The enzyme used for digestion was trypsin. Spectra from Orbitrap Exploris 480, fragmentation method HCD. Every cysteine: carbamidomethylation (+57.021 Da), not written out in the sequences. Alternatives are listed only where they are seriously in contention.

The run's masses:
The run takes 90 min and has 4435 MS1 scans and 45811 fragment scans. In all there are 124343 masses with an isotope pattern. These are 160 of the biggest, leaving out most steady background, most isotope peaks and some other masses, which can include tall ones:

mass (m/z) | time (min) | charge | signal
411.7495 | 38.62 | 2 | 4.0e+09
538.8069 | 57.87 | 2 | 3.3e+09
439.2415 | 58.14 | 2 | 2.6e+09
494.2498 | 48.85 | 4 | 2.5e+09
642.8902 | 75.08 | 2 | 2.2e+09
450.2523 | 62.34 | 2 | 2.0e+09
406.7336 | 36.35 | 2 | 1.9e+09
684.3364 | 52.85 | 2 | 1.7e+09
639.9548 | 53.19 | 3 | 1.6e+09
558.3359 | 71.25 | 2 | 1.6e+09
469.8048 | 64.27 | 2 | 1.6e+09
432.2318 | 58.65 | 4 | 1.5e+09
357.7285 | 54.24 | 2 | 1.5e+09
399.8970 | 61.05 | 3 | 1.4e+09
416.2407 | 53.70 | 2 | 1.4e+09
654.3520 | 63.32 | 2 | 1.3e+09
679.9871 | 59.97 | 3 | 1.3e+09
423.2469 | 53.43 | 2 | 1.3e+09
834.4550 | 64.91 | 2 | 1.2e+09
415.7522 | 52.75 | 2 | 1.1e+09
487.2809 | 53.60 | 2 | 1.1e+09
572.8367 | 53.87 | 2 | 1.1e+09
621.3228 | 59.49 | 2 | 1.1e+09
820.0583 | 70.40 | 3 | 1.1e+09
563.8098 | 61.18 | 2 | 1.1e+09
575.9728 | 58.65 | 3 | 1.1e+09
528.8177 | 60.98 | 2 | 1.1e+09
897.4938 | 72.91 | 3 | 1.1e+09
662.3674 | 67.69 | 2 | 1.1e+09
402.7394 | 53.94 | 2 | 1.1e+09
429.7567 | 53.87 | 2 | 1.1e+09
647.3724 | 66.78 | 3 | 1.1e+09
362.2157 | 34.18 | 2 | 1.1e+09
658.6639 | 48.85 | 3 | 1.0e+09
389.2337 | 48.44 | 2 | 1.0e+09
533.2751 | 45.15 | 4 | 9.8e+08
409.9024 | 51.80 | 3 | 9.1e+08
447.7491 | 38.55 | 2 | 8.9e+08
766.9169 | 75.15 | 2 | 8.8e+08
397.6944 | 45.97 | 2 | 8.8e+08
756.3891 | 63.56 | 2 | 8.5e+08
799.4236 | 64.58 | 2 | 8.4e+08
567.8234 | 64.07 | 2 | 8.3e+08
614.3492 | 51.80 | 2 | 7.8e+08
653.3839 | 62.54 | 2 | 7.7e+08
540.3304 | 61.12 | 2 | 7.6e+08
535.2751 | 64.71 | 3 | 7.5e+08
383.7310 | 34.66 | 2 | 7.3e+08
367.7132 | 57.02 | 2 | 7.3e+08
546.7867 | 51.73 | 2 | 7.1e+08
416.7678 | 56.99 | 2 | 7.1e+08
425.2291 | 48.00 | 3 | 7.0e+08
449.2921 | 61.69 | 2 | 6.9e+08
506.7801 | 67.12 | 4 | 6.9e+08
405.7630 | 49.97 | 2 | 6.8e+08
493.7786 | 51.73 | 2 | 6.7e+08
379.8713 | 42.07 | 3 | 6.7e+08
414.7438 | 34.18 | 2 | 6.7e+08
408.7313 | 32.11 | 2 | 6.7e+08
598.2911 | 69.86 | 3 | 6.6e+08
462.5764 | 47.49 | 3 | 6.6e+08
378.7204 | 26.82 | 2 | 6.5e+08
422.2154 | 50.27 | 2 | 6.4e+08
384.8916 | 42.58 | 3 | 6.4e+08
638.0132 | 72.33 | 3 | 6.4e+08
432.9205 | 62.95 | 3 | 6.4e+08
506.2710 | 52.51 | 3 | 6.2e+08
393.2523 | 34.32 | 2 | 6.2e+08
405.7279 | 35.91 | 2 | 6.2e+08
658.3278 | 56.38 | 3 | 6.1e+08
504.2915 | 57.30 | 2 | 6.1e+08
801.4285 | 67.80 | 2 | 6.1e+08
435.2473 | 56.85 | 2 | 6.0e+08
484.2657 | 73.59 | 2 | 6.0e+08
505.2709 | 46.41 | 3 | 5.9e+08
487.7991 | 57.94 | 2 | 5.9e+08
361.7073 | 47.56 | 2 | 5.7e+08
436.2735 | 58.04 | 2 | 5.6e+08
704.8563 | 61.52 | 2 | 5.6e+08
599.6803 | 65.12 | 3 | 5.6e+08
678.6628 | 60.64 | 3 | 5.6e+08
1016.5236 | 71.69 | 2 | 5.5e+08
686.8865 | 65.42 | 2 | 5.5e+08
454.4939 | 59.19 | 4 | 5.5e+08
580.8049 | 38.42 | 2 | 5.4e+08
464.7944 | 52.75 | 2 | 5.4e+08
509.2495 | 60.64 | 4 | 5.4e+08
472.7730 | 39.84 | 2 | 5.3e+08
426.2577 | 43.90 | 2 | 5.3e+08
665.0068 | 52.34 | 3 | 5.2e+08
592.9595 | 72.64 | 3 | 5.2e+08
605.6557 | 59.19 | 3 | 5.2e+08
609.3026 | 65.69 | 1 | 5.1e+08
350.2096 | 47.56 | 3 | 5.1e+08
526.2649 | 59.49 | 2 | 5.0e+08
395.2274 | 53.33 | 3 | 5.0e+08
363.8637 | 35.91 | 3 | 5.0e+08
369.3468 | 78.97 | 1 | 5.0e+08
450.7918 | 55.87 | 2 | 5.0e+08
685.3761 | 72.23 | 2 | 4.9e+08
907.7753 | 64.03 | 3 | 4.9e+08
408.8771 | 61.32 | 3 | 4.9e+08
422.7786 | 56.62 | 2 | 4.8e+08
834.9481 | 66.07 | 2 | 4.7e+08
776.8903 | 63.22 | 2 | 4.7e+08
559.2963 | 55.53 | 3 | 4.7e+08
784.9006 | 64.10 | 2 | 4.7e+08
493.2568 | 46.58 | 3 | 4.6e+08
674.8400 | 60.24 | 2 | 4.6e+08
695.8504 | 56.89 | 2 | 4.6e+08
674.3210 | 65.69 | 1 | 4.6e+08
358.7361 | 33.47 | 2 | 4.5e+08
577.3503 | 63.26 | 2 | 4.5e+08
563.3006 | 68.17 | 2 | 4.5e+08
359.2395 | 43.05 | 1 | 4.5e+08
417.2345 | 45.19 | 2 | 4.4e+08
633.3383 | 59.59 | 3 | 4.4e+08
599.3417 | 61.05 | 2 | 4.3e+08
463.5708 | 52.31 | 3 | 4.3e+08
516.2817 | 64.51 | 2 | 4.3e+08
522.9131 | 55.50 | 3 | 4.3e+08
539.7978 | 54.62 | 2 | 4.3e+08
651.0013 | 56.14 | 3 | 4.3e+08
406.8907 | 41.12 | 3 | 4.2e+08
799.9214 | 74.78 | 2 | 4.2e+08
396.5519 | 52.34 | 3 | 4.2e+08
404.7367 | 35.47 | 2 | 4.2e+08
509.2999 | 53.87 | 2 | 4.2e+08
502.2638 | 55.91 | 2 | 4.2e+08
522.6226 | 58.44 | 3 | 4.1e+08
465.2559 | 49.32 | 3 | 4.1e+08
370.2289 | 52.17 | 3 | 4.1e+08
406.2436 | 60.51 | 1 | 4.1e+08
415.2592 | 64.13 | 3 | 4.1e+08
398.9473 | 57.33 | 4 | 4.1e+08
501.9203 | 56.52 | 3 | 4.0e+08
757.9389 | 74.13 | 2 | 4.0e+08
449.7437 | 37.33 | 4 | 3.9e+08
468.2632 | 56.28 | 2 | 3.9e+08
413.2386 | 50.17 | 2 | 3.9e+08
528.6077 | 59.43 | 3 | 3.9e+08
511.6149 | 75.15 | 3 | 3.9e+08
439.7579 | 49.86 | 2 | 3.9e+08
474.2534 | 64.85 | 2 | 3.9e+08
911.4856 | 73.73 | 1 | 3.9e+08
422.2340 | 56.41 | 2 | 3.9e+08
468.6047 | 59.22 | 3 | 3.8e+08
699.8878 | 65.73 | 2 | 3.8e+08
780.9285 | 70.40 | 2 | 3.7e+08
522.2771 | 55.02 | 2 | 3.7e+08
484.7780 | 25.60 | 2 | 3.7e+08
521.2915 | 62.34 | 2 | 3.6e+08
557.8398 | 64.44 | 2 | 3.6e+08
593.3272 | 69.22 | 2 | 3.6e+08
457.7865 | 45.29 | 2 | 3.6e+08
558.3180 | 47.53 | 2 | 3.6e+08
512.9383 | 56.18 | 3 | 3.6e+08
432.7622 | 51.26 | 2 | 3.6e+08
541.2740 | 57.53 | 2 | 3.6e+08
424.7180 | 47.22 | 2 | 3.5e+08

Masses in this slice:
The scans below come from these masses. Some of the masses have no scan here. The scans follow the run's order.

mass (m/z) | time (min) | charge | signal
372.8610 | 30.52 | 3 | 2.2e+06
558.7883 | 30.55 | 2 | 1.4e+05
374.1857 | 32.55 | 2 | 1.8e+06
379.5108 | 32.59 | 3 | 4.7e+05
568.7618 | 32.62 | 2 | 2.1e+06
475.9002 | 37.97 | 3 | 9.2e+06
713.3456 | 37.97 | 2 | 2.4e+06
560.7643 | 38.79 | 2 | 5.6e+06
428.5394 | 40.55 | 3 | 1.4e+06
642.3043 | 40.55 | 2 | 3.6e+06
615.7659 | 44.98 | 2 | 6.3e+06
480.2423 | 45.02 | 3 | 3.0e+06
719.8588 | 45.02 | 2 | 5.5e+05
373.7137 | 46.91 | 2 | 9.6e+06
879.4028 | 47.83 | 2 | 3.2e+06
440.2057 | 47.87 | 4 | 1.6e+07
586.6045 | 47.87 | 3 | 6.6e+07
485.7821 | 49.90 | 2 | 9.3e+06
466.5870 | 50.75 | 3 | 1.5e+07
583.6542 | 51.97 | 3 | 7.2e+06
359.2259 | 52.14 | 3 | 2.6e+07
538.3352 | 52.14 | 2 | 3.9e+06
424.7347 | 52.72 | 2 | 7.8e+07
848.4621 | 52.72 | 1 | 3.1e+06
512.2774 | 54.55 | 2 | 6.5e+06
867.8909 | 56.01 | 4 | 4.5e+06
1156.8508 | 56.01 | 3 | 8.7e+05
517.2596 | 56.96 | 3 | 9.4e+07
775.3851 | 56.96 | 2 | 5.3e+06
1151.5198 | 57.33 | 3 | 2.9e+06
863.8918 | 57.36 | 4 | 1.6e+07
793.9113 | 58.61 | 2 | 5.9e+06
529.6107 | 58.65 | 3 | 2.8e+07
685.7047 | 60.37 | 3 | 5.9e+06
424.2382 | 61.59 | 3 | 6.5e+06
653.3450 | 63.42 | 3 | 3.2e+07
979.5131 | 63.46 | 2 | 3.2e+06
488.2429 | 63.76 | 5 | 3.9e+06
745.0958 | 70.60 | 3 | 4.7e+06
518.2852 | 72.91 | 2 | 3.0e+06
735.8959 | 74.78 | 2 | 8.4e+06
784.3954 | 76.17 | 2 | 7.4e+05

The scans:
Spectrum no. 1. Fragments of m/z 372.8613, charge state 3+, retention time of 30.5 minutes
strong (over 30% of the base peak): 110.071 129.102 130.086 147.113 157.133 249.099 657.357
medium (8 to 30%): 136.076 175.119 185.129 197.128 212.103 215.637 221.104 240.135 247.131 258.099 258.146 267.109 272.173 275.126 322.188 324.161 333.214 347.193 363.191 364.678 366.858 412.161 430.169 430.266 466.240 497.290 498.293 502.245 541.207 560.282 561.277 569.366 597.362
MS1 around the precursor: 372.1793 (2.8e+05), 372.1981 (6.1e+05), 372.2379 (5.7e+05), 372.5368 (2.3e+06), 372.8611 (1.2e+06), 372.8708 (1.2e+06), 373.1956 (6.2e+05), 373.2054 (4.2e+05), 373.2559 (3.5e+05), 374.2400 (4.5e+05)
Annotation:
y(1)	147.11
y(3)	333.21
y(4)	430.27
y(4)++	215.64
b(2)	267.11
b(3)	430.17
y(1)-H2O	129.10
y(1)-NH3	130.09
b(2)-H2O	249.10
b(3)-H2O	412.16
b(4)-H2O	541.21
precursor-H2O+++	366.86
imm. H	110.07
imm. Y	136.08
Candidates: {"EHYEKPSVK": "99%"}

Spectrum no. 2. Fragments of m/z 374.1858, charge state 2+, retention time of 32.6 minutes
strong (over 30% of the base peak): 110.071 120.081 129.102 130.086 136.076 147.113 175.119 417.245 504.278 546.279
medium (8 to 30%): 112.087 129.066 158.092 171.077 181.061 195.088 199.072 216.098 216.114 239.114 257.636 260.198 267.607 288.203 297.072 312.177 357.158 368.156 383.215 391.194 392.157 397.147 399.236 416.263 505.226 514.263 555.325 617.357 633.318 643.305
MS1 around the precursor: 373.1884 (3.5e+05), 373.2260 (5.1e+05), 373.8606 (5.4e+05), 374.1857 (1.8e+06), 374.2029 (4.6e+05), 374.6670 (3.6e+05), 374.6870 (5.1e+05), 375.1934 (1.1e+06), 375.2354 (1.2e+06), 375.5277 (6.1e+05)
Annotation: -
Candidates: unassigned

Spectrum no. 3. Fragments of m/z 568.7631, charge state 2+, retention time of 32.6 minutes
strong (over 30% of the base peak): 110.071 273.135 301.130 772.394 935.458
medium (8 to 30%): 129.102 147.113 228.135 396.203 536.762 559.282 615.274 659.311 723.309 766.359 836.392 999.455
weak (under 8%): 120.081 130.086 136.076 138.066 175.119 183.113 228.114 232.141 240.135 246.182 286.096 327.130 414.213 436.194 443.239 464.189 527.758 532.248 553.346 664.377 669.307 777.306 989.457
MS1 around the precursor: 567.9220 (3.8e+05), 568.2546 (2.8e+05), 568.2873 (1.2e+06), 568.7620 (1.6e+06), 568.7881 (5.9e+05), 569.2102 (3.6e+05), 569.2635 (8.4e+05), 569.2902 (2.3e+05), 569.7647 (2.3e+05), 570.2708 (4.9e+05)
Annotation:
y(1)	175.12
y(6)	723.31
y(7)	836.39
y(8)	999.46
b(2)	301.13
b(3)	414.21
y(4)-CH4SO	443.24
y(6)-CH4SO	659.31
y(7)-CH4SO	772.39
y(8)-CH4SO	935.46
b(3)-H2O	396.20
a(2)	273.14
precursor-CH4SO++	536.76
imm. H	110.07
imm. Y	136.08
Candidates: {"HYLSEQGM[Oxidation]R": "98%"}

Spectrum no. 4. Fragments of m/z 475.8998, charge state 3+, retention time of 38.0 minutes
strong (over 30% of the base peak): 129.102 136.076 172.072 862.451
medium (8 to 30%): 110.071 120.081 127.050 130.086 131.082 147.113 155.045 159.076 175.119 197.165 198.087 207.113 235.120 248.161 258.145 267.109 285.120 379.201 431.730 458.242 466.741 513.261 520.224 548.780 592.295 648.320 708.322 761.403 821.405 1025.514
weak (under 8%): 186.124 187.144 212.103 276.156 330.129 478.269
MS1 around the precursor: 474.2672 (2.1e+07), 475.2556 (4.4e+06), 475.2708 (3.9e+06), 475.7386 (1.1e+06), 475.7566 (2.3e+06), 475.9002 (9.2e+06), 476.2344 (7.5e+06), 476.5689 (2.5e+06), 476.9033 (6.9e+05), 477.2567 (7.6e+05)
Annotation:
y(1)	147.11
y(2)	276.16
y(4)	520.22
y(5)	648.32
y(6)	761.40
y(7)	862.45
y(7)++	431.73
y(8)	1025.51
y(8)++	513.26
y(9)++	548.78
y(10)++	592.30
b(2)	172.07
y(1)-H2O	129.10
y(1)-NH3	130.09
y(2)-H2O	258.15
b(2)-NH3	155.05
int. AS-CO	131.08
int. AS	159.08
imm. Y	136.08
Candidates: {"GNASAYTIKDEEK": "99%"}

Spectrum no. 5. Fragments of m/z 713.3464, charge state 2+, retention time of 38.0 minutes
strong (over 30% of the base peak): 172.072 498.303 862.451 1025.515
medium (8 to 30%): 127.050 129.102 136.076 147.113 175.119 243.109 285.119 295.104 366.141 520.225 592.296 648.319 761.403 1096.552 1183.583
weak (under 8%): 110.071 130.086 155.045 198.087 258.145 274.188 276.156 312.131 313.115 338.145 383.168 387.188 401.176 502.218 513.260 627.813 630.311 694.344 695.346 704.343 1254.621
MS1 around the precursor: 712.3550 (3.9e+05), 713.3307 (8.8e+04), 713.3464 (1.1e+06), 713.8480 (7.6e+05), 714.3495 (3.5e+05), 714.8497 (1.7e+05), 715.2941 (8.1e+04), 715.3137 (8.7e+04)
Same neutral mass as scan 4, at another charge and at about the same time. Recurring here: that scan's y(2), y(4), y(5), y(6), y(7), y(8), y(8)++ and y(10)++.
Annotation:
y(1)	147.11
y(2)	276.16
y(4)	520.23
y(5)	648.32
y(6)	761.40
y(7)	862.45
y(8)	1025.52
y(8)++	513.26
y(9)	1096.55
y(10)	1183.58
y(10)++	592.30
y(11)	1254.62
y(11)++	627.81
b(2)	172.07
b(3)	243.11
b(5)	401.18
y(1)-H2O	129.10
y(1)-NH3	130.09
y(2)-H2O	258.15
y(3)-H2O	387.19
y(4)-H2O	502.22
y(5)-H2O	630.31
b(2)-NH3	155.05
b(4)-H2O	312.13
b(4)-NH3	313.12
b(5)-H2O	383.17
precursor-H2O++	704.34
imm. Y	136.08
Candidates: {"GNASAYTIKDEEK": "99%"}

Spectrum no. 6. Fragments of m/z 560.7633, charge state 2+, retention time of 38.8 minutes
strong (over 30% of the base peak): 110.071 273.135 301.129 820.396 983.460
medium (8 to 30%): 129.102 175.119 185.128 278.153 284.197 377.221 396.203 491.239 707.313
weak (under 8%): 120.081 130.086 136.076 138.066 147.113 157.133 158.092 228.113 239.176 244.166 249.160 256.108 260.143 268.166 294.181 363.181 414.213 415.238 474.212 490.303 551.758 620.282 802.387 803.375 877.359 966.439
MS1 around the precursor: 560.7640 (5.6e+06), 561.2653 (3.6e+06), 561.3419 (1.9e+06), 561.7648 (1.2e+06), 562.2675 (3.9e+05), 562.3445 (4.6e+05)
Compared with scan 3, the neutral mass is about 16.00 Da lighter. The peaks in common include scan 3's b(2), b(3) and y(1). Shifted by that mass: that scan's y(6) to 707.31, y(7) to 820.40, y(8) to 983.46.
Annotation:
y(1)	175.12
y(3)	363.18
y(4)	491.24
y(5)	620.28
y(6)	707.31
y(7)	820.40
y(8)	983.46
b(2)	301.13
b(3)	414.21
y(1)-NH3	158.09
y(4)-NH3	474.21
y(7)-H2O	802.39
y(7)-NH3	803.38
y(8)-NH3	966.44
b(3)-H2O	396.20
a(2)	273.14
precursor-H2O++	551.76
imm. H	110.07
imm. Y	136.08
Candidates: {"HYLSEQGMR": "99%"}

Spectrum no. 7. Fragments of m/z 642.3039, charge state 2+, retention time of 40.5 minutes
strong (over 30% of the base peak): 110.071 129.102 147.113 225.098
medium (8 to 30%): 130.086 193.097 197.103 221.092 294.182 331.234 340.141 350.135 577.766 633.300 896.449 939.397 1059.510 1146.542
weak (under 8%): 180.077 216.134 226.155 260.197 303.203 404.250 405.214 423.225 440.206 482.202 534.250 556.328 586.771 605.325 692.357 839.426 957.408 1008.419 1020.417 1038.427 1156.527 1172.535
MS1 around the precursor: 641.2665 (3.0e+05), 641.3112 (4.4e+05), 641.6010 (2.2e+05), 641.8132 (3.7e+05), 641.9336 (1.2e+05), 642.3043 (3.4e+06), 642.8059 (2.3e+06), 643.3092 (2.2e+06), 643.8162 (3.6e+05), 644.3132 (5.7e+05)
Annotation:
y(1)	147.11
y(3)	303.20
y(4)	404.25
y(6)	605.33
y(7)	692.36
y(8)	839.43
y(9)	896.45
y(10)	1059.51
y(11)	1146.54
b(2)	225.10
b(10)	1038.43
y(1)-H2O	129.10
y(1)-NH3	130.09
b(9)-H2O++	482.20
b(10)-H2O	1020.42
a(2)	197.10
precursor-H2O++	633.30
int. YG-CO	193.10
int. YG	221.09
imm. H	110.07
Candidates: {"HSYGFSSNTGVK": "99%"}

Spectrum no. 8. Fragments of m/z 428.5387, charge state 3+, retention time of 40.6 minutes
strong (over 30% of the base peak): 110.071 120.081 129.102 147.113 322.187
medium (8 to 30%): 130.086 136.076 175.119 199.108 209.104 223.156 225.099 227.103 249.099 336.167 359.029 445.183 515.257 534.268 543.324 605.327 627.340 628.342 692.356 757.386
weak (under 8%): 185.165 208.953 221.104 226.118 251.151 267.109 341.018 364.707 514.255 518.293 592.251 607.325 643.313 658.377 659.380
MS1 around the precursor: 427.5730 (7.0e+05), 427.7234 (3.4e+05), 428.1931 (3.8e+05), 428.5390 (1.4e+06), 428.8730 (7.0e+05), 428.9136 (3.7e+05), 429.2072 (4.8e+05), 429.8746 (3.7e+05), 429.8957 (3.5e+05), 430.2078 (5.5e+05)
Same neutral mass as scan 7, in a different charge state and at about the same time. Shared peaks include scan 7's b(2), y(1), y(6) and y(7).
Annotation:
y(1)	147.11
y(5)	518.29
y(6)	605.33
y(7)	692.36
b(2)	225.10
b(4)	445.18
b(5)	592.25
y(1)-H2O	129.10
y(1)-NH3	130.09
imm. H	110.07
imm. F	120.08
imm. Y	136.08
Candidates: {"HSYGFSSNTGVK": "99%"}

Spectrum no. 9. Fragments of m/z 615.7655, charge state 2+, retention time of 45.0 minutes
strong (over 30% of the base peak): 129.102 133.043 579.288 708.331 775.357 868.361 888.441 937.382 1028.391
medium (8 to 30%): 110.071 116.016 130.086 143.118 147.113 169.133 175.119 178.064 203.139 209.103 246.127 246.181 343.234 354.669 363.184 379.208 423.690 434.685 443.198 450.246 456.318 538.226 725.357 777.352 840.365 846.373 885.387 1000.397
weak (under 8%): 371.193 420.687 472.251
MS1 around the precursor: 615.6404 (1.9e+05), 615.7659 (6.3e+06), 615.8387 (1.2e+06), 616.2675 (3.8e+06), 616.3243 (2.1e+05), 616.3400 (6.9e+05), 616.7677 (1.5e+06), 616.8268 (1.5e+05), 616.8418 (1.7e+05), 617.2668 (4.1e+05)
Annotation:
y(2)	203.14
b(4)	379.21
b(5)	450.25
b(6)	579.29
b(7)	708.33
b(7)++	354.67
b(8)	868.36
b(8)++	434.69
b(9)	1028.39
a(2)	143.12
a(8)	840.37
a(9)	1000.40
imm. H	110.07
imm. C(cam)	133.04
Candidates: {"GIAHAEECCLA": "99%"}

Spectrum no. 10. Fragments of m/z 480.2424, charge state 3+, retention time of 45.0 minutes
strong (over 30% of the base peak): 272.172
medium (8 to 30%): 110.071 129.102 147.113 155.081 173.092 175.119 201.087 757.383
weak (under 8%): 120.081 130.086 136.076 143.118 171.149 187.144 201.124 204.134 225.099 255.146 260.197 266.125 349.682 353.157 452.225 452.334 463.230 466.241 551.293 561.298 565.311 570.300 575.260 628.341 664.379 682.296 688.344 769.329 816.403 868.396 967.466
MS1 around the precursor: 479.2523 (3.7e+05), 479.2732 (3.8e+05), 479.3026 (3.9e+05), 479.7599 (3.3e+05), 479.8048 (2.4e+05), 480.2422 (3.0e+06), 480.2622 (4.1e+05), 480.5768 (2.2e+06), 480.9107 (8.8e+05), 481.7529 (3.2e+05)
Annotation:
y(1)	175.12
y(2)	272.17
y(5)	575.26
y(6)	688.34
y(7)	816.40
b(2)	201.09
y(2)-NH3	255.15
a(2)	173.09
int. SH	225.10
int. HQ	266.13
int. SHQ	353.16
int. VSHQ	452.23
int. SHQI	466.24
imm. H	110.07
Candidates: {"AEVVSHQIMGDPR": "99%"}

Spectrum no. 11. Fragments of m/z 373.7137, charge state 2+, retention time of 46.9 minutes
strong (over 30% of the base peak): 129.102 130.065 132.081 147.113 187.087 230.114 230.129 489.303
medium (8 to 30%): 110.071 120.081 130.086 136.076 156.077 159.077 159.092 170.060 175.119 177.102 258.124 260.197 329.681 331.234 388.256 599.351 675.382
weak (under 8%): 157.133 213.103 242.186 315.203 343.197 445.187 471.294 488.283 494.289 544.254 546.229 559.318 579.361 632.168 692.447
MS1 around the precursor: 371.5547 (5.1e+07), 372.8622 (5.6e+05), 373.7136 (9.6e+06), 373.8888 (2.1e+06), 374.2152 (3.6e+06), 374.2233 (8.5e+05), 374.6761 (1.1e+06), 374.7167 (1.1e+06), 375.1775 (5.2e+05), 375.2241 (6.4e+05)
Annotation:
y(1)	147.11
y(2)	260.20
y(3)	331.23
y(4)	388.26
y(5)	489.30
y(6)	675.38
b(2)	258.12
y(1)-H2O	129.10
y(1)-NH3	130.09
y(2)-H2O	242.19
y(5)-H2O	471.29
y(6)-NH3++	329.68
a(2)	230.13
int. TG	159.08
int. TGA	230.11
int. TGAL	343.20
imm. W	159.09
Candidates: {"AWTGALK": "99%"}

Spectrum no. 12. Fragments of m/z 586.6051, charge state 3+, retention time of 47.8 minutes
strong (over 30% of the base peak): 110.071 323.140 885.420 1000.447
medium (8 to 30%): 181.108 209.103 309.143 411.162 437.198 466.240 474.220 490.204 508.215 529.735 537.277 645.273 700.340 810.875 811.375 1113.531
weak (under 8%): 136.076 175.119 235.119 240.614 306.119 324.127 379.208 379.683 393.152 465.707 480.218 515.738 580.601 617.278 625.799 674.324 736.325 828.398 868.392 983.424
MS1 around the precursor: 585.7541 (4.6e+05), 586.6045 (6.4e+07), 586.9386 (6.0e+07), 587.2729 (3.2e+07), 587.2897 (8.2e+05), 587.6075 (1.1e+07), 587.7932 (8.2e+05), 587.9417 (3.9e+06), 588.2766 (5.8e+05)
Annotation:
y(1)	175.12
y(3)	379.21
y(4)	466.24
y(5)	537.28
y(6)	700.34
y(7)	828.40
y(8)	885.42
y(9)	1000.45
y(10)	1113.53
y(11)++	625.80
y(12)++	674.32
y(15)++	810.88
b(2)	209.10
b(3)	324.13
b(4)	411.16
b(5)	508.22
b(6)	645.27
b(6)++	323.14
b(7)++	379.68
b(8)++	437.20
b(9)++	465.71
b(10)++	529.74
y(7)-NH3	811.38
y(8)-NH3	868.39
y(9)-NH3	983.42
b(3)-H2O	306.12
b(4)-H2O	393.15
b(5)-H2O	490.20
a(2)	181.11
a(5)	480.22
a(6)	617.28
precursor-H2O+++	580.60
int. PH	235.12
imm. H	110.07
imm. Y	136.08
Candidates: {"HADSPHLDGQYASFGR": "99%"}

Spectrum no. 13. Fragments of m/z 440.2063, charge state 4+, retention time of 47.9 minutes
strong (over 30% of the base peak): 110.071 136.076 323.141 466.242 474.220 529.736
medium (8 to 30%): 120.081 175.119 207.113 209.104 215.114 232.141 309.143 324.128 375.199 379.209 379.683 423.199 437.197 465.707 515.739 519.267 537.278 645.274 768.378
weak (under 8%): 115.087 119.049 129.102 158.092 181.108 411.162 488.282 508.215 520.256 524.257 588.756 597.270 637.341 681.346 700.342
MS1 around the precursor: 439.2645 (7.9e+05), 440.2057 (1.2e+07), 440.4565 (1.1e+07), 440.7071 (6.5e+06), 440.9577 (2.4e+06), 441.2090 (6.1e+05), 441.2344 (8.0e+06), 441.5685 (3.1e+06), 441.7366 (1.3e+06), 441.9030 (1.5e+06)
Same neutral mass as scan 12, in a different charge state and at about the same time. Shared peaks include that scan's b(8)++, b(9)++, b(10)++, y(1), y(3), y(4), y(5) and y(6).
Annotation:
y(1)	175.12
y(2)	232.14
y(3)	379.21
y(4)	466.24
y(5)	537.28
y(6)	700.34
b(2)	209.10
b(3)	324.13
b(4)	411.16
b(5)	508.22
b(6)	645.27
b(6)++	323.14
b(7)++	379.68
b(8)++	437.20
b(9)++	465.71
b(10)++	529.74
y(1)-NH3	158.09
y(2)-NH3	215.11
y(5)-H2O	519.27
y(5)-NH3	520.26
a(2)	181.11
int. HLDG	423.20
imm. H	110.07
imm. F	120.08
imm. Y	136.08
Candidates: {"HADSPHLDGQYASFGR": "99%"}

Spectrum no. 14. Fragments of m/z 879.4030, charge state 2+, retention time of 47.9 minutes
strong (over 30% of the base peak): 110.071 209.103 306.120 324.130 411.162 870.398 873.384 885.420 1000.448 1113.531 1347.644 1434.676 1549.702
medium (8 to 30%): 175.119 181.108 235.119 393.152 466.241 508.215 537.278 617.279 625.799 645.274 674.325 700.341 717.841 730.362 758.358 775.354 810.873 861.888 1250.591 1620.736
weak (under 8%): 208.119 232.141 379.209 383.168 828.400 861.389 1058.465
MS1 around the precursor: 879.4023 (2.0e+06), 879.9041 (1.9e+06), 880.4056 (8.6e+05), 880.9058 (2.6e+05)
The same neutral mass as scan 12, at another charge and at about the same time. Recurring here: that scan's y(6), y(7), y(8), y(9), y(10), y(11)++, y(12)++ and y(15)++.
Annotation:
y(1)	175.12
y(2)	232.14
y(3)	379.21
y(4)	466.24
y(5)	537.28
y(6)	700.34
y(7)	828.40
y(8)	885.42
y(9)	1000.45
y(10)	1113.53
y(11)	1250.59
y(11)++	625.80
y(12)	1347.64
y(12)++	674.33
y(13)	1434.68
y(13)++	717.84
y(14)	1549.70
y(14)++	775.35
y(15)	1620.74
y(15)++	810.87
b(2)	209.10
b(3)	324.13
b(4)	411.16
b(5)	508.22
b(6)	645.27
b(7)	758.36
b(8)	873.38
b(10)	1058.47
y(11)-NH3++	617.28
b(3)-H2O	306.12
b(4)-H2O	393.15
a(2)	181.11
a(4)	383.17
a(7)	730.36
precursor-H2O++	870.40
int. PH	235.12
imm. H	110.07
Candidates: {"HADSPHLDGQYASFGR": "99%"}

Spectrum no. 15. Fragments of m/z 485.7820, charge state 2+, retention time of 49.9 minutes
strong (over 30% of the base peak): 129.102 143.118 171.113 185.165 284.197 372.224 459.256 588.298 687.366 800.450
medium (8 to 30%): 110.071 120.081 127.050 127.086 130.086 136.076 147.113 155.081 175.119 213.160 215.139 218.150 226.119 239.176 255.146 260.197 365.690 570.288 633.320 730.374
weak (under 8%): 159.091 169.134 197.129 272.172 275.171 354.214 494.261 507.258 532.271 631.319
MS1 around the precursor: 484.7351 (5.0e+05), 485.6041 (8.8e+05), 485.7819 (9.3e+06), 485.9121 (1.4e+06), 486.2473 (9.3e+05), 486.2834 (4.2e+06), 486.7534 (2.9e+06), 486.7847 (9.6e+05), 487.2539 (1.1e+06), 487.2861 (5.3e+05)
Annotation:
y(1)	147.11
y(2)	218.15
y(3)	275.17
y(4)	372.22
y(5)	459.26
y(6)	588.30
y(7)	687.37
y(8)	800.45
b(2)	171.11
b(3)	284.20
y(1)-H2O	129.10
y(1)-NH3	130.09
y(4)-H2O	354.21
y(6)-H2O	570.29
a(2)	143.12
int. PG-CO	127.09
int. PG	155.08
int. LV-CO	185.17
int. LV	213.16
int. PGA	226.12
Candidates: {"GLLVESPGAK": "99%"}

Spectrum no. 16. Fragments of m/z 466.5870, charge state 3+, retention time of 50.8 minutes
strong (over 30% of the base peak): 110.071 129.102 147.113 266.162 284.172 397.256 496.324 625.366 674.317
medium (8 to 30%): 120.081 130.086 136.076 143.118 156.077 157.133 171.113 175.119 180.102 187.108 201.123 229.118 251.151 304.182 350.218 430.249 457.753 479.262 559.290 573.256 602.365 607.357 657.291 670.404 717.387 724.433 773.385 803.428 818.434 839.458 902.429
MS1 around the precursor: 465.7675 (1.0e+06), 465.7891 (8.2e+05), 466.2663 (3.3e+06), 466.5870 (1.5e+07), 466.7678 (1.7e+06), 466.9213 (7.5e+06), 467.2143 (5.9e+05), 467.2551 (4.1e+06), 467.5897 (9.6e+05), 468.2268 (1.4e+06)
Annotation:
y(1)	147.11
y(2)	284.17
y(3)	397.26
y(4)	496.32
y(5)	625.37
y(6)	724.43
y(7)	839.46
b(4)	430.25
b(5)	559.29
b(6)	674.32
b(7)	773.39
b(8)	902.43
y(1)-H2O	129.10
y(1)-NH3	130.09
y(2)-H2O	266.16
y(5)-H2O	607.36
y(5)-H2O++	304.18
b(6)-NH3	657.29
int. GL-CO	143.12
int. GL	171.11
int. VE-CO	201.12
int. VE	229.12
int. IH	251.15
int. VIH	350.22
int. EVIH	479.26
imm. H	110.07
Candidates: {"KMGLEDVEVIHK": "99%"}

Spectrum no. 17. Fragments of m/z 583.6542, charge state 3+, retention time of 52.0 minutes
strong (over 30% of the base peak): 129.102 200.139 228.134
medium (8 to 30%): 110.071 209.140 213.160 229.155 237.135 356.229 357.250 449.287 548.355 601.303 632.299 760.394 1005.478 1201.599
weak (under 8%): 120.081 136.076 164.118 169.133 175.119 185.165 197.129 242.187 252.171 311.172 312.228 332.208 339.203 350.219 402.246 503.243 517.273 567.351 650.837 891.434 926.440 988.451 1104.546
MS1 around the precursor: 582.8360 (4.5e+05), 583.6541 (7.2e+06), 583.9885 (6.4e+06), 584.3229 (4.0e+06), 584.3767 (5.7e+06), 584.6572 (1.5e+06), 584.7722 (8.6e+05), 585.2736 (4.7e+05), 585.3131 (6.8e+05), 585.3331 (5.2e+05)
Annotation:
y(1)	175.12
y(3)	402.25
y(4)	517.27
y(5)	632.30
y(6)	760.39
y(7)	891.43
y(8)	1005.48
y(8)++	503.24
y(9)	1104.55
y(10)	1201.60
y(10)++	601.30
y(11)++	650.84
b(2)	237.14
b(3)	350.22
b(4)	449.29
b(5)	548.36
y(8)-NH3	988.45
b(3)-H2O	332.21
a(2)	209.14
int. VP-CO	169.13
int. VI-CO	185.17
int. VP	197.13
int. QV-CO	200.14
int. VI	213.16
int. QV	228.13
int. PVN	311.17
int. VIV	312.23
imm. H	110.07
Candidates: {"HVIVVPVNMKDDQVR": "99%"}

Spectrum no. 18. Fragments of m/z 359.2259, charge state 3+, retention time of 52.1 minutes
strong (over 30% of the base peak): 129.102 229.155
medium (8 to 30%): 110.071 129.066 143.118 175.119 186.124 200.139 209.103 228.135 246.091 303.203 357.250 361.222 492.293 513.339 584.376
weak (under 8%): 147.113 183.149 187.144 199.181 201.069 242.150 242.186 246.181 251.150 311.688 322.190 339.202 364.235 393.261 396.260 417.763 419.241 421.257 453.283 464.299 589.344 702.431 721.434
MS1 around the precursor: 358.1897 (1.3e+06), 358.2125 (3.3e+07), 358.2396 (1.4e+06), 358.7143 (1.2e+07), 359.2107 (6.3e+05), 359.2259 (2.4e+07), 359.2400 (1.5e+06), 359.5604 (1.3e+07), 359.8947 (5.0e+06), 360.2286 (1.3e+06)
Annotation:
y(2)	246.18
y(3)	303.20
y(5)	513.34
y(6)	584.38
y(7)	721.43
y(7)++	361.22
y(8)++	417.76
b(2)	129.07
b(3)	242.15
b(5)	492.29
y(2)-NH3	229.16
a(5)	464.30
int. IHA	322.19
int. APIG	339.20
int. IIH	364.24
int. PIGK	396.26
int. IHAP	419.24
int. GIIH	421.26
imm. H	110.07
Candidates: {"AGIIHAPIGKV": "99%"}

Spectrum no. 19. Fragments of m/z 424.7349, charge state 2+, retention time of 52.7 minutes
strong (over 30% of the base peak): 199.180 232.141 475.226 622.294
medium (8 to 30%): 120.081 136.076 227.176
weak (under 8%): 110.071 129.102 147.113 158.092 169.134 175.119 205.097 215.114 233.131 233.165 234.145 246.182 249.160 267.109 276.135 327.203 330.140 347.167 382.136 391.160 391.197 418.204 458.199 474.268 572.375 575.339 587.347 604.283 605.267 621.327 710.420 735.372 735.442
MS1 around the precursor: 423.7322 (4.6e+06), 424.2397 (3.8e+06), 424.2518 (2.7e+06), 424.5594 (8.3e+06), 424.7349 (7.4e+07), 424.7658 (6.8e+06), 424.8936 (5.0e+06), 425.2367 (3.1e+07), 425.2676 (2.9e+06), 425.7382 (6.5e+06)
Annotation:
y(1)	175.12
y(2)	232.14
y(3)	347.17
y(4)	418.20
y(5)	475.23
y(6)	622.29
y(7)	735.37
b(2)	227.18
y(1)-NH3	158.09
y(2)-NH3	215.11
y(3)-NH3	330.14
y(5)-NH3	458.20
y(6)-H2O	604.28
y(6)-NH3	605.27
a(2)	199.18
int. FG	205.10
int. FGA	276.14
int. FGAD	391.16
imm. F	120.08
Candidates: {"LIFGADGR": "99%"}

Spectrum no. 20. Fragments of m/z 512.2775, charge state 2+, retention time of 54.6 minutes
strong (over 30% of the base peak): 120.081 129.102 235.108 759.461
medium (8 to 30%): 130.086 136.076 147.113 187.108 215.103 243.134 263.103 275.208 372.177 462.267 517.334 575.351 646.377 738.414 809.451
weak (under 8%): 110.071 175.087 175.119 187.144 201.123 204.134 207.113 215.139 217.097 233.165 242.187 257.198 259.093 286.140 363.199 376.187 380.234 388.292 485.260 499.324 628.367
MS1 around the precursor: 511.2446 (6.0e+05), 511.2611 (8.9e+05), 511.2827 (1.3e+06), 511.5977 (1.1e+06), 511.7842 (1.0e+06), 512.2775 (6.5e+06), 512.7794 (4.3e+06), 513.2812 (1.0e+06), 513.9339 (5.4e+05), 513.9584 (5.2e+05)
Annotation:
y(1)	175.12
y(3)	363.20
y(4)	462.27
y(5)	575.35
y(6)	738.41
y(7)	809.45
b(2)	215.10
b(3)	286.14
a(2)	187.11
imm. Y	136.08
Candidates: {"DVAYLVTSR": "99%"}

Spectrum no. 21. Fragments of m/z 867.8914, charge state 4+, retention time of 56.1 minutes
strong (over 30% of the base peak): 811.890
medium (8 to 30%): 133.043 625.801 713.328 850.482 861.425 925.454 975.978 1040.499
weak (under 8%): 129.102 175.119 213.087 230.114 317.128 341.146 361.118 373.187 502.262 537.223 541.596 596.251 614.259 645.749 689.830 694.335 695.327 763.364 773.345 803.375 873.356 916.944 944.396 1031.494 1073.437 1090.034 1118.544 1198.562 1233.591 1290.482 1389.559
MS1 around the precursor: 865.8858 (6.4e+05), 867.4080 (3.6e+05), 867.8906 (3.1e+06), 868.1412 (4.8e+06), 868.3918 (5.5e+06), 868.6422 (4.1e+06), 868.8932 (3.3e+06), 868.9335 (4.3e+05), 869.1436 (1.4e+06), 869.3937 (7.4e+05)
Annotation:
y(1)	175.12
y(5)	694.34
y(10)++	625.80
y(11)++	689.83
y(12)++	763.36
y(13)++	811.89
y(13)+++	541.60
y(14)++	861.43
y(15)++	925.45
y(16)++	975.98
y(17)++	1040.50
y(18)++	1090.03
y(19)++	1118.54
y(20)++	1198.56
b(5)	614.26
b(6)	713.33
b(7)	873.36
b(8)	944.40
b(9)	1073.44
b(9)++	537.22
b(11)	1290.48
b(11)++	645.75
b(12)	1389.56
y(13)-NH3++	803.38
y(15)-NH3++	916.94
y(17)-H2O++	1031.49
b(2)-CH4SO	213.09
b(5)-H2O	596.25
int. TQ	230.11
int. CGV	317.13
int. CAE	361.12
int. PFQ	373.19
imm. C(cam)	133.04
Candidates: {"EM[Oxidation]HTVVCAECGVETQVPFQPTSDRPVYCR": "99%"}

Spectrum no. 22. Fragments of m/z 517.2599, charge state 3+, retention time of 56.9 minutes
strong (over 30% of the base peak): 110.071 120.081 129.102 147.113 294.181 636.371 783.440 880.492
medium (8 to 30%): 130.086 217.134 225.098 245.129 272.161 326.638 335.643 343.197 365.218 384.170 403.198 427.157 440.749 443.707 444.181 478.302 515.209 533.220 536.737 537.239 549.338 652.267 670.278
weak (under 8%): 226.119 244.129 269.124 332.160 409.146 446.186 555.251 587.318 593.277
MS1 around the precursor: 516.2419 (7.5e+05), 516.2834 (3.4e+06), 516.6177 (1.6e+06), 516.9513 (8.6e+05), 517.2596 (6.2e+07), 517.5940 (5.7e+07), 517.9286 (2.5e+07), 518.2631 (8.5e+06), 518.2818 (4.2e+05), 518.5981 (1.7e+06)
Annotation:
y(1)	147.11
y(2)	294.18
y(3)	365.22
y(4)	478.30
y(5)	549.34
y(6)	636.37
y(7)	783.44
y(8)	880.49
y(8)++	440.75
b(2)	225.10
b(4)	427.16
b(5)	555.25
b(6)	670.28
b(6)++	335.64
b(7)++	384.17
b(10)++	536.74
b(11)++	593.28
y(1)-H2O	129.10
y(1)-NH3	130.09
b(4)-H2O	409.15
b(5)-H2O	537.24
b(5)-H2O++	269.12
b(6)-H2O	652.27
b(6)-H2O++	326.64
int. PF-CO	217.13
int. DK	244.13
int. PF	245.13
int. SAL	272.16
int. PFS	332.16
int. SALA	343.20
int. PFSA	403.20
int. SDKD	446.19
int. PFSALA	587.32
imm. H	110.07
imm. F	120.08
Candidates: {"HSSDKDPFSALAFK": "99%"}

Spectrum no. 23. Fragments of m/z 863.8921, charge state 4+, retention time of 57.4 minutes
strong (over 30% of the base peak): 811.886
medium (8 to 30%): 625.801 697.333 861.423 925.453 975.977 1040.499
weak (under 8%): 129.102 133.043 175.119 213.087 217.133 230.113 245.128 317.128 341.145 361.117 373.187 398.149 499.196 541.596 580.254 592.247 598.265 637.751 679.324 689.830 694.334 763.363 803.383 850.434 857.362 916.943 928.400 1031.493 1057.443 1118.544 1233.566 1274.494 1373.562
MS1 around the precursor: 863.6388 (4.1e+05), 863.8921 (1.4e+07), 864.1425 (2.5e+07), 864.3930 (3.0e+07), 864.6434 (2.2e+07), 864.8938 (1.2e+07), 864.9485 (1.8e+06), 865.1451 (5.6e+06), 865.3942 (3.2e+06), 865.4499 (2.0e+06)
Against scan 21, the neutral mass is about 16.00 Da lighter. The peaks in common include that scan's y(12)++, y(13)++, y(13)+++, y(14)++, y(15)++, y(16)++, y(17)++ and y(19)++. Moved by the same mass: scan 21's b(5) to 598.27, b(6) to 697.33, b(7) to 857.36, b(8) to 928.40, b(9) to 1057.44.
Annotation:
y(1)	175.12
y(5)	694.33
y(6)	850.43
y(10)++	625.80
y(11)++	689.83
y(12)++	763.36
y(13)++	811.89
y(13)+++	541.60
y(14)++	861.42
y(15)++	925.45
y(16)++	975.98
y(17)++	1040.50
y(19)++	1118.54
b(3)	398.15
b(4)	499.20
b(5)	598.27
b(6)	697.33
b(7)	857.36
b(8)	928.40
b(9)	1057.44
b(11)	1274.49
b(11)++	637.75
b(12)	1373.56
y(10)-NH3	1233.57
y(13)-NH3++	803.38
y(15)-NH3++	916.94
y(17)-H2O++	1031.49
b(5)-H2O	580.25
b(6)-H2O	679.32
int. PF-CO	217.13
int. TQ	230.11
int. PF	245.13
int. CGV	317.13
int. CAE	361.12
int. PFQ	373.19
imm. C(cam)	133.04
Candidates: {"EMHTVVCAECGVETQVPFQPTSDRPVYCR": "99%"}

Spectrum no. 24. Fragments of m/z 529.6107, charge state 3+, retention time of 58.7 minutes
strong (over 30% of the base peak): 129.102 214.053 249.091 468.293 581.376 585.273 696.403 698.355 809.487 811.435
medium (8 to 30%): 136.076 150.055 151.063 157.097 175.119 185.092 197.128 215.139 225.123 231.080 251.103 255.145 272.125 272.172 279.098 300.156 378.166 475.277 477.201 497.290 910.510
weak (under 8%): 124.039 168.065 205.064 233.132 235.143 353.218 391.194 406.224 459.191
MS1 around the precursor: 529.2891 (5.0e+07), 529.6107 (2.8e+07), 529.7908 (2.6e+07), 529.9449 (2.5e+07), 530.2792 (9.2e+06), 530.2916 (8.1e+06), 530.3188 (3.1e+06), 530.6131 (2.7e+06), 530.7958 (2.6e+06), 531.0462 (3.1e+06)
Annotation:
y(1)	175.12
y(3)	391.19
y(5)	585.27
y(6)	698.36
y(7)	811.44
y(7)++	406.22
y(8)	910.51
b(3)	300.16
b(2)-H2O	225.12
a(2)	215.14
int. GVD	272.13
int. VDY	378.17
imm. Y	136.08
Candidates: {"ELGVDYVIIGHSER": "99%"}
Likely also present: TM[Oxidation]IDLPVPR (2+), giving b(2) 249.09, y(2) 272.17, y(4) 468.29, b(4) 477.20, y(5) 581.38, y(6) 696.40, y(7) 809.49

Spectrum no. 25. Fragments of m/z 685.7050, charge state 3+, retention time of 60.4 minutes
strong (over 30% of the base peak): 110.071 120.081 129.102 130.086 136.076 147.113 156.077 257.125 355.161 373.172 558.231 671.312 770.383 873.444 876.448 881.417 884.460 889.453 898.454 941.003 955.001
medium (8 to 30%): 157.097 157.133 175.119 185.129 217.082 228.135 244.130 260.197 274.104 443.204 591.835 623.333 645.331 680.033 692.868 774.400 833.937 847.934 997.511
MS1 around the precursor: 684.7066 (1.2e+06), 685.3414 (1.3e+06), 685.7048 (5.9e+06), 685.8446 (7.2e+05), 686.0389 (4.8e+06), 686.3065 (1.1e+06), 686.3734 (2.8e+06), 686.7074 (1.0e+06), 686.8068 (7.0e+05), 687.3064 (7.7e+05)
Annotation:
y(1)	147.11
y(2)	260.20
y(9)++	591.84
b(7)	645.33
b(9)	873.44
b(13)++	692.87
b(14)++	774.40
b(15)++	847.93
b(16)++	898.45
b(17)++	955.00
y(1)-H2O	129.10
y(1)-NH3	130.09
y(17)-H2O++	941.00
b(16)-H2O++	889.45
precursor-NH3+++	680.03
int. LN	228.14
imm. F	120.08
imm. Y	136.08
Candidates: {"RAGTTASLDQLNRYFTIK": "90%"}

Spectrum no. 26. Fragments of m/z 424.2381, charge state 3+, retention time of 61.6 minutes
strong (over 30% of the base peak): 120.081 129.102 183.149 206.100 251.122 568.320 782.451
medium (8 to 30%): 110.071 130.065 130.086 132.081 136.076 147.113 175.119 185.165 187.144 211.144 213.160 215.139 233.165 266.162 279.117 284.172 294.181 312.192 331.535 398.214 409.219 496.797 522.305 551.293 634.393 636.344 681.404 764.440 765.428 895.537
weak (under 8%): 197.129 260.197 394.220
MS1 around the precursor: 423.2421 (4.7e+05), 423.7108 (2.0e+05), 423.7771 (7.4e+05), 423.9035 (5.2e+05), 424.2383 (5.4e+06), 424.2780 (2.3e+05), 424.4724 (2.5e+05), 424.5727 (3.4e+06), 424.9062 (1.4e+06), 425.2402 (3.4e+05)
Annotation:
y(1)	147.11
y(2)	284.17
y(3)	398.21
y(5)	568.32
y(6)	681.40
y(7)	782.45
y(8)	895.54
y(9)++	496.80
y(9)+++	331.54
b(2)	279.12
y(1)-H2O	129.10
y(1)-NH3	130.09
y(2)-H2O	266.16
y(5)-NH3	551.29
y(7)-H2O	764.44
y(7)-NH3	765.43
a(2)	251.12
int. PI-CO	183.15
int. IT-CO	187.14
int. IT-H2O	197.13
int. PI	211.14
int. IT	215.14
int. PIT-H2O	294.18
int. PIT	312.19
imm. H	110.07
imm. F	120.08
Candidates: {"MFPITIGLNHK": "99%"}

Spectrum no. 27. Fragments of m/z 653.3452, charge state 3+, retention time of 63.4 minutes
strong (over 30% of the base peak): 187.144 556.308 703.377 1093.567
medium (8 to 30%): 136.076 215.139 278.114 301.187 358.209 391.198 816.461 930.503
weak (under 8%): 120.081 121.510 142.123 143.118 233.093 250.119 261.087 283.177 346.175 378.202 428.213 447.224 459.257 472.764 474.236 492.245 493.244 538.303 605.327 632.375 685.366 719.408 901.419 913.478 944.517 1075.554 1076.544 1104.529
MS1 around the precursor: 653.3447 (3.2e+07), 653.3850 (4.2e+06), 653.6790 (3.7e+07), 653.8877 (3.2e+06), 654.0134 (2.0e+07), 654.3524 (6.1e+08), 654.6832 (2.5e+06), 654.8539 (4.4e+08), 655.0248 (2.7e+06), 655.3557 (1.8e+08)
Annotation:
y(5)	632.38
y(6)	719.41
y(8)	944.52
y(8)++	472.76
b(8)	901.42
y(10)-NH3++	556.31
imm. F	120.08
imm. Y	136.08
Candidates: {"VHPGEFYALPQSPQIFK": "90%"}

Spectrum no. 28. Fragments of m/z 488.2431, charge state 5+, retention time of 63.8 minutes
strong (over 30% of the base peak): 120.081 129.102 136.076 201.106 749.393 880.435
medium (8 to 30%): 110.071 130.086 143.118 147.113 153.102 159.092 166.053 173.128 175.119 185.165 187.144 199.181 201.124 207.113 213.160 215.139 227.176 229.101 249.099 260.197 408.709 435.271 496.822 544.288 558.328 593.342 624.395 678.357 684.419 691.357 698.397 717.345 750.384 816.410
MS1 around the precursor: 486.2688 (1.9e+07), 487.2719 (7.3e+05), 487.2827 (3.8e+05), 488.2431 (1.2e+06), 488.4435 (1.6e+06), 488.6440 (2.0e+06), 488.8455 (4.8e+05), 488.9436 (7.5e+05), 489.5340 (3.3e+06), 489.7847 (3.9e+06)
Annotation:
y(1)	175.12
y(6)	717.35
y(7)	816.41
y(7)++	408.71
b(2)-H2O	249.10
imm. H	110.07
imm. F	120.08
imm. Y	136.08
Candidates: {"EHYSEDKYEILTLVNSFHGR": "60%"}

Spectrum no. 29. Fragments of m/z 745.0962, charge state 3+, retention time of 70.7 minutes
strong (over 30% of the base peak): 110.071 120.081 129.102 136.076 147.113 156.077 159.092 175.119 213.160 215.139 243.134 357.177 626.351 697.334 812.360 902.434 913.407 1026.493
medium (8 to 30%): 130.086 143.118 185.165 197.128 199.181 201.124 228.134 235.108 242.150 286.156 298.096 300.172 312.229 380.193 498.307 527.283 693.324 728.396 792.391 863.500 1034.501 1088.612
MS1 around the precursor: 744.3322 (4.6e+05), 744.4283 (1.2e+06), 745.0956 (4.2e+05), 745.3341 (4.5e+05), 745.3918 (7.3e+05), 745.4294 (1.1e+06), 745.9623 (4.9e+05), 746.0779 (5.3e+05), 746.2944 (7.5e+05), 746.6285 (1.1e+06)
Annotation:
y(1)	147.11
y(9)	863.50
y(11)	1088.61
b(3)	242.15
y(1)-H2O	129.10
y(1)-NH3	130.09
imm. H	110.07
imm. F	120.08
Candidates: {"AGIPVVSHLGLTPQTAAVLGGFK": "45%"}

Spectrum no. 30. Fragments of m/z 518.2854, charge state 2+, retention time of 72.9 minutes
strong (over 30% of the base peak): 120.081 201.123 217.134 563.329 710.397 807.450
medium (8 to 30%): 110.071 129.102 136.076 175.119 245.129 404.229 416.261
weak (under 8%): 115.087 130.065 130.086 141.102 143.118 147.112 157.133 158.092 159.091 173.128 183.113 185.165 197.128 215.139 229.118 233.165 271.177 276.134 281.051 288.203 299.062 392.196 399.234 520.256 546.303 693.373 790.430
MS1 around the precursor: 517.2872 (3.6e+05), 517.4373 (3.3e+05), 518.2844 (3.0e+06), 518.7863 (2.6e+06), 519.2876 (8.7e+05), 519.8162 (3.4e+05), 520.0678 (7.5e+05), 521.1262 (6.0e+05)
Annotation:
y(1)	175.12
y(2)	288.20
y(4)	416.26
y(5)	563.33
y(6)	710.40
y(7)	807.45
y(7)++	404.23
b(2)	229.12
y(1)-NH3	158.09
y(2)-NH3	271.18
y(4)-NH3	399.23
y(5)-NH3	546.30
y(6)-NH3	693.37
y(7)-NH3	790.43
a(2)	201.12
int. PF-CO	217.13
int. PF	245.13
int. FGA	276.13
int. PFF	392.20
int. PFFGA	520.26
imm. F	120.08
Candidates: {"DLPFFGALR": "98%"}

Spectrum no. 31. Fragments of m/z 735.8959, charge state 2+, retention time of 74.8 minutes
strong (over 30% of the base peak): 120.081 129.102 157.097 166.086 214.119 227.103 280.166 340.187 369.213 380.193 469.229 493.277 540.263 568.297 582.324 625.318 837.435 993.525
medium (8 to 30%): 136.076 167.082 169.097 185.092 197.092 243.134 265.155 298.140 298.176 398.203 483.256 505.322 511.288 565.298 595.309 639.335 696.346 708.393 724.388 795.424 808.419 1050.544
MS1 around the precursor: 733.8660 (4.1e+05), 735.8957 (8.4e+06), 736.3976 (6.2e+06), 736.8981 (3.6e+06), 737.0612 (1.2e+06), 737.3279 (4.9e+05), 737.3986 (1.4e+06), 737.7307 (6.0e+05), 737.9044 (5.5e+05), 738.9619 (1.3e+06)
Annotation:
y(1)	166.09
y(2)	265.16
b(2)	214.12
b(4)	398.20
b(5)	511.29
b(6)	582.32
b(8)	808.42
b(10)	1050.54
b(2)-NH3	197.09
b(4)-H2O	380.19
b(5)-H2O	493.28
b(6)-NH3	565.30
int. PSI-H2O	280.17
int. APE	298.14
int. PSI	298.18
int. PEL	340.19
int. PSIA	369.21
int. PELE	469.23
int. PELEV	568.30
int. PSIAPE	595.31
int. PELEVG	625.32
imm. F	120.08
Candidates: {"VNPSIAPELEVGVF": "99%"}

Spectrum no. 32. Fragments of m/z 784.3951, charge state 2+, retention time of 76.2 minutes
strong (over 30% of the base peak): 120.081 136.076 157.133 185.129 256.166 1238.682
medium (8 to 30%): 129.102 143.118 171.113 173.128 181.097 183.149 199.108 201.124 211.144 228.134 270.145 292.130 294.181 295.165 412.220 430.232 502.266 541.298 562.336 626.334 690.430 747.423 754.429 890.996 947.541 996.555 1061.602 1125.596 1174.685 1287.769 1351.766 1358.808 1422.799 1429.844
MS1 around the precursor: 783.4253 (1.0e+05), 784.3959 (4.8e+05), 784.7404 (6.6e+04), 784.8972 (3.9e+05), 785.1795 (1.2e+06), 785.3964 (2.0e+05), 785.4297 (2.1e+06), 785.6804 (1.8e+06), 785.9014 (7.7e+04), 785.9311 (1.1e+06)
Annotation:
y(2)	295.17
imm. Y	136.08
Candidates: {"AAAECVGLPLYQYL": "45%"}

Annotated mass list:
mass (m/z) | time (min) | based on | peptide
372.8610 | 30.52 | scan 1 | EHYEKPSVK
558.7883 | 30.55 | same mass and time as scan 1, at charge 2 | EHYEKPSVK
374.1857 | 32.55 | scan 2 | no label
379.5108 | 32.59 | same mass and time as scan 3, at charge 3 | HYLSEQGM[Oxidation]R
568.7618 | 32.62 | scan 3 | HYLSEQGM[Oxidation]R
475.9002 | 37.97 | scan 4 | GNASAYTIKDEEK
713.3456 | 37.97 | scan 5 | GNASAYTIKDEEK
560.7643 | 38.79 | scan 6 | HYLSEQGMR
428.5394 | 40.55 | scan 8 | HSYGFSSNTGVK
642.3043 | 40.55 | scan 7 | HSYGFSSNTGVK
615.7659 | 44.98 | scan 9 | GIAHAEECCLA
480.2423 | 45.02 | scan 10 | AEVVSHQIMGDPR
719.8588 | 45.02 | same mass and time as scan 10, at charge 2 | AEVVSHQIMGDPR
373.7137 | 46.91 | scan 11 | AWTGALK
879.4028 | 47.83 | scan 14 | HADSPHLDGQYASFGR
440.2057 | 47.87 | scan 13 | HADSPHLDGQYASFGR
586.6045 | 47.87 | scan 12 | HADSPHLDGQYASFGR
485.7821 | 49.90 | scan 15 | GLLVESPGAK
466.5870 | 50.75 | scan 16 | KMGLEDVEVIHK
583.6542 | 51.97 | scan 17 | HVIVVPVNMKDDQVR
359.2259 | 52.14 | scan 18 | AGIIHAPIGKV
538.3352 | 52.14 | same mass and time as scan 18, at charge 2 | AGIIHAPIGKV
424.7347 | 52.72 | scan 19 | LIFGADGR
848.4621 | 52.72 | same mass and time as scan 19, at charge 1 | LIFGADGR
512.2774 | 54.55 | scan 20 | DVAYLVTSR
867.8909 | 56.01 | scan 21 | EM[Oxidation]HTVVCAECGVETQVPFQPTSDRPVYCR
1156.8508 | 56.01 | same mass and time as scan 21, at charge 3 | EM[Oxidation]HTVVCAECGVETQVPFQPTSDRPVYCR
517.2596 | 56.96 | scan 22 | HSSDKDPFSALAFK
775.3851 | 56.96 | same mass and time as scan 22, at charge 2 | HSSDKDPFSALAFK
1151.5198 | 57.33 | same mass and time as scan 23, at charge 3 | EMHTVVCAECGVETQVPFQPTSDRPVYCR
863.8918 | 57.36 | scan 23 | EMHTVVCAECGVETQVPFQPTSDRPVYCR
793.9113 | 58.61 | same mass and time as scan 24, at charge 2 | ELGVDYVIIGHSER
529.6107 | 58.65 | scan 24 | ELGVDYVIIGHSER
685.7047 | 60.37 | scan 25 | RAGTTASLDQLNRYFTIK
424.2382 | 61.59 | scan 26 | MFPITIGLNHK
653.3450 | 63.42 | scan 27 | VHPGEFYALPQSPQIFK
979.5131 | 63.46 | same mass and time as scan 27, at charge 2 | VHPGEFYALPQSPQIFK
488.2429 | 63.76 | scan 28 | EHYSEDKYEILTLVNSFHGR (uncertain)
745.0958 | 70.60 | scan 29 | AGIPVVSHLGLTPQTAAVLGGFK (only a guess)
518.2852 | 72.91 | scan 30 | DLPFFGALR
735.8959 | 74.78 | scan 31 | VNPSIAPELEVGVF
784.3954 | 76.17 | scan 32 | AAAECVGLPLYQYL (only a guess)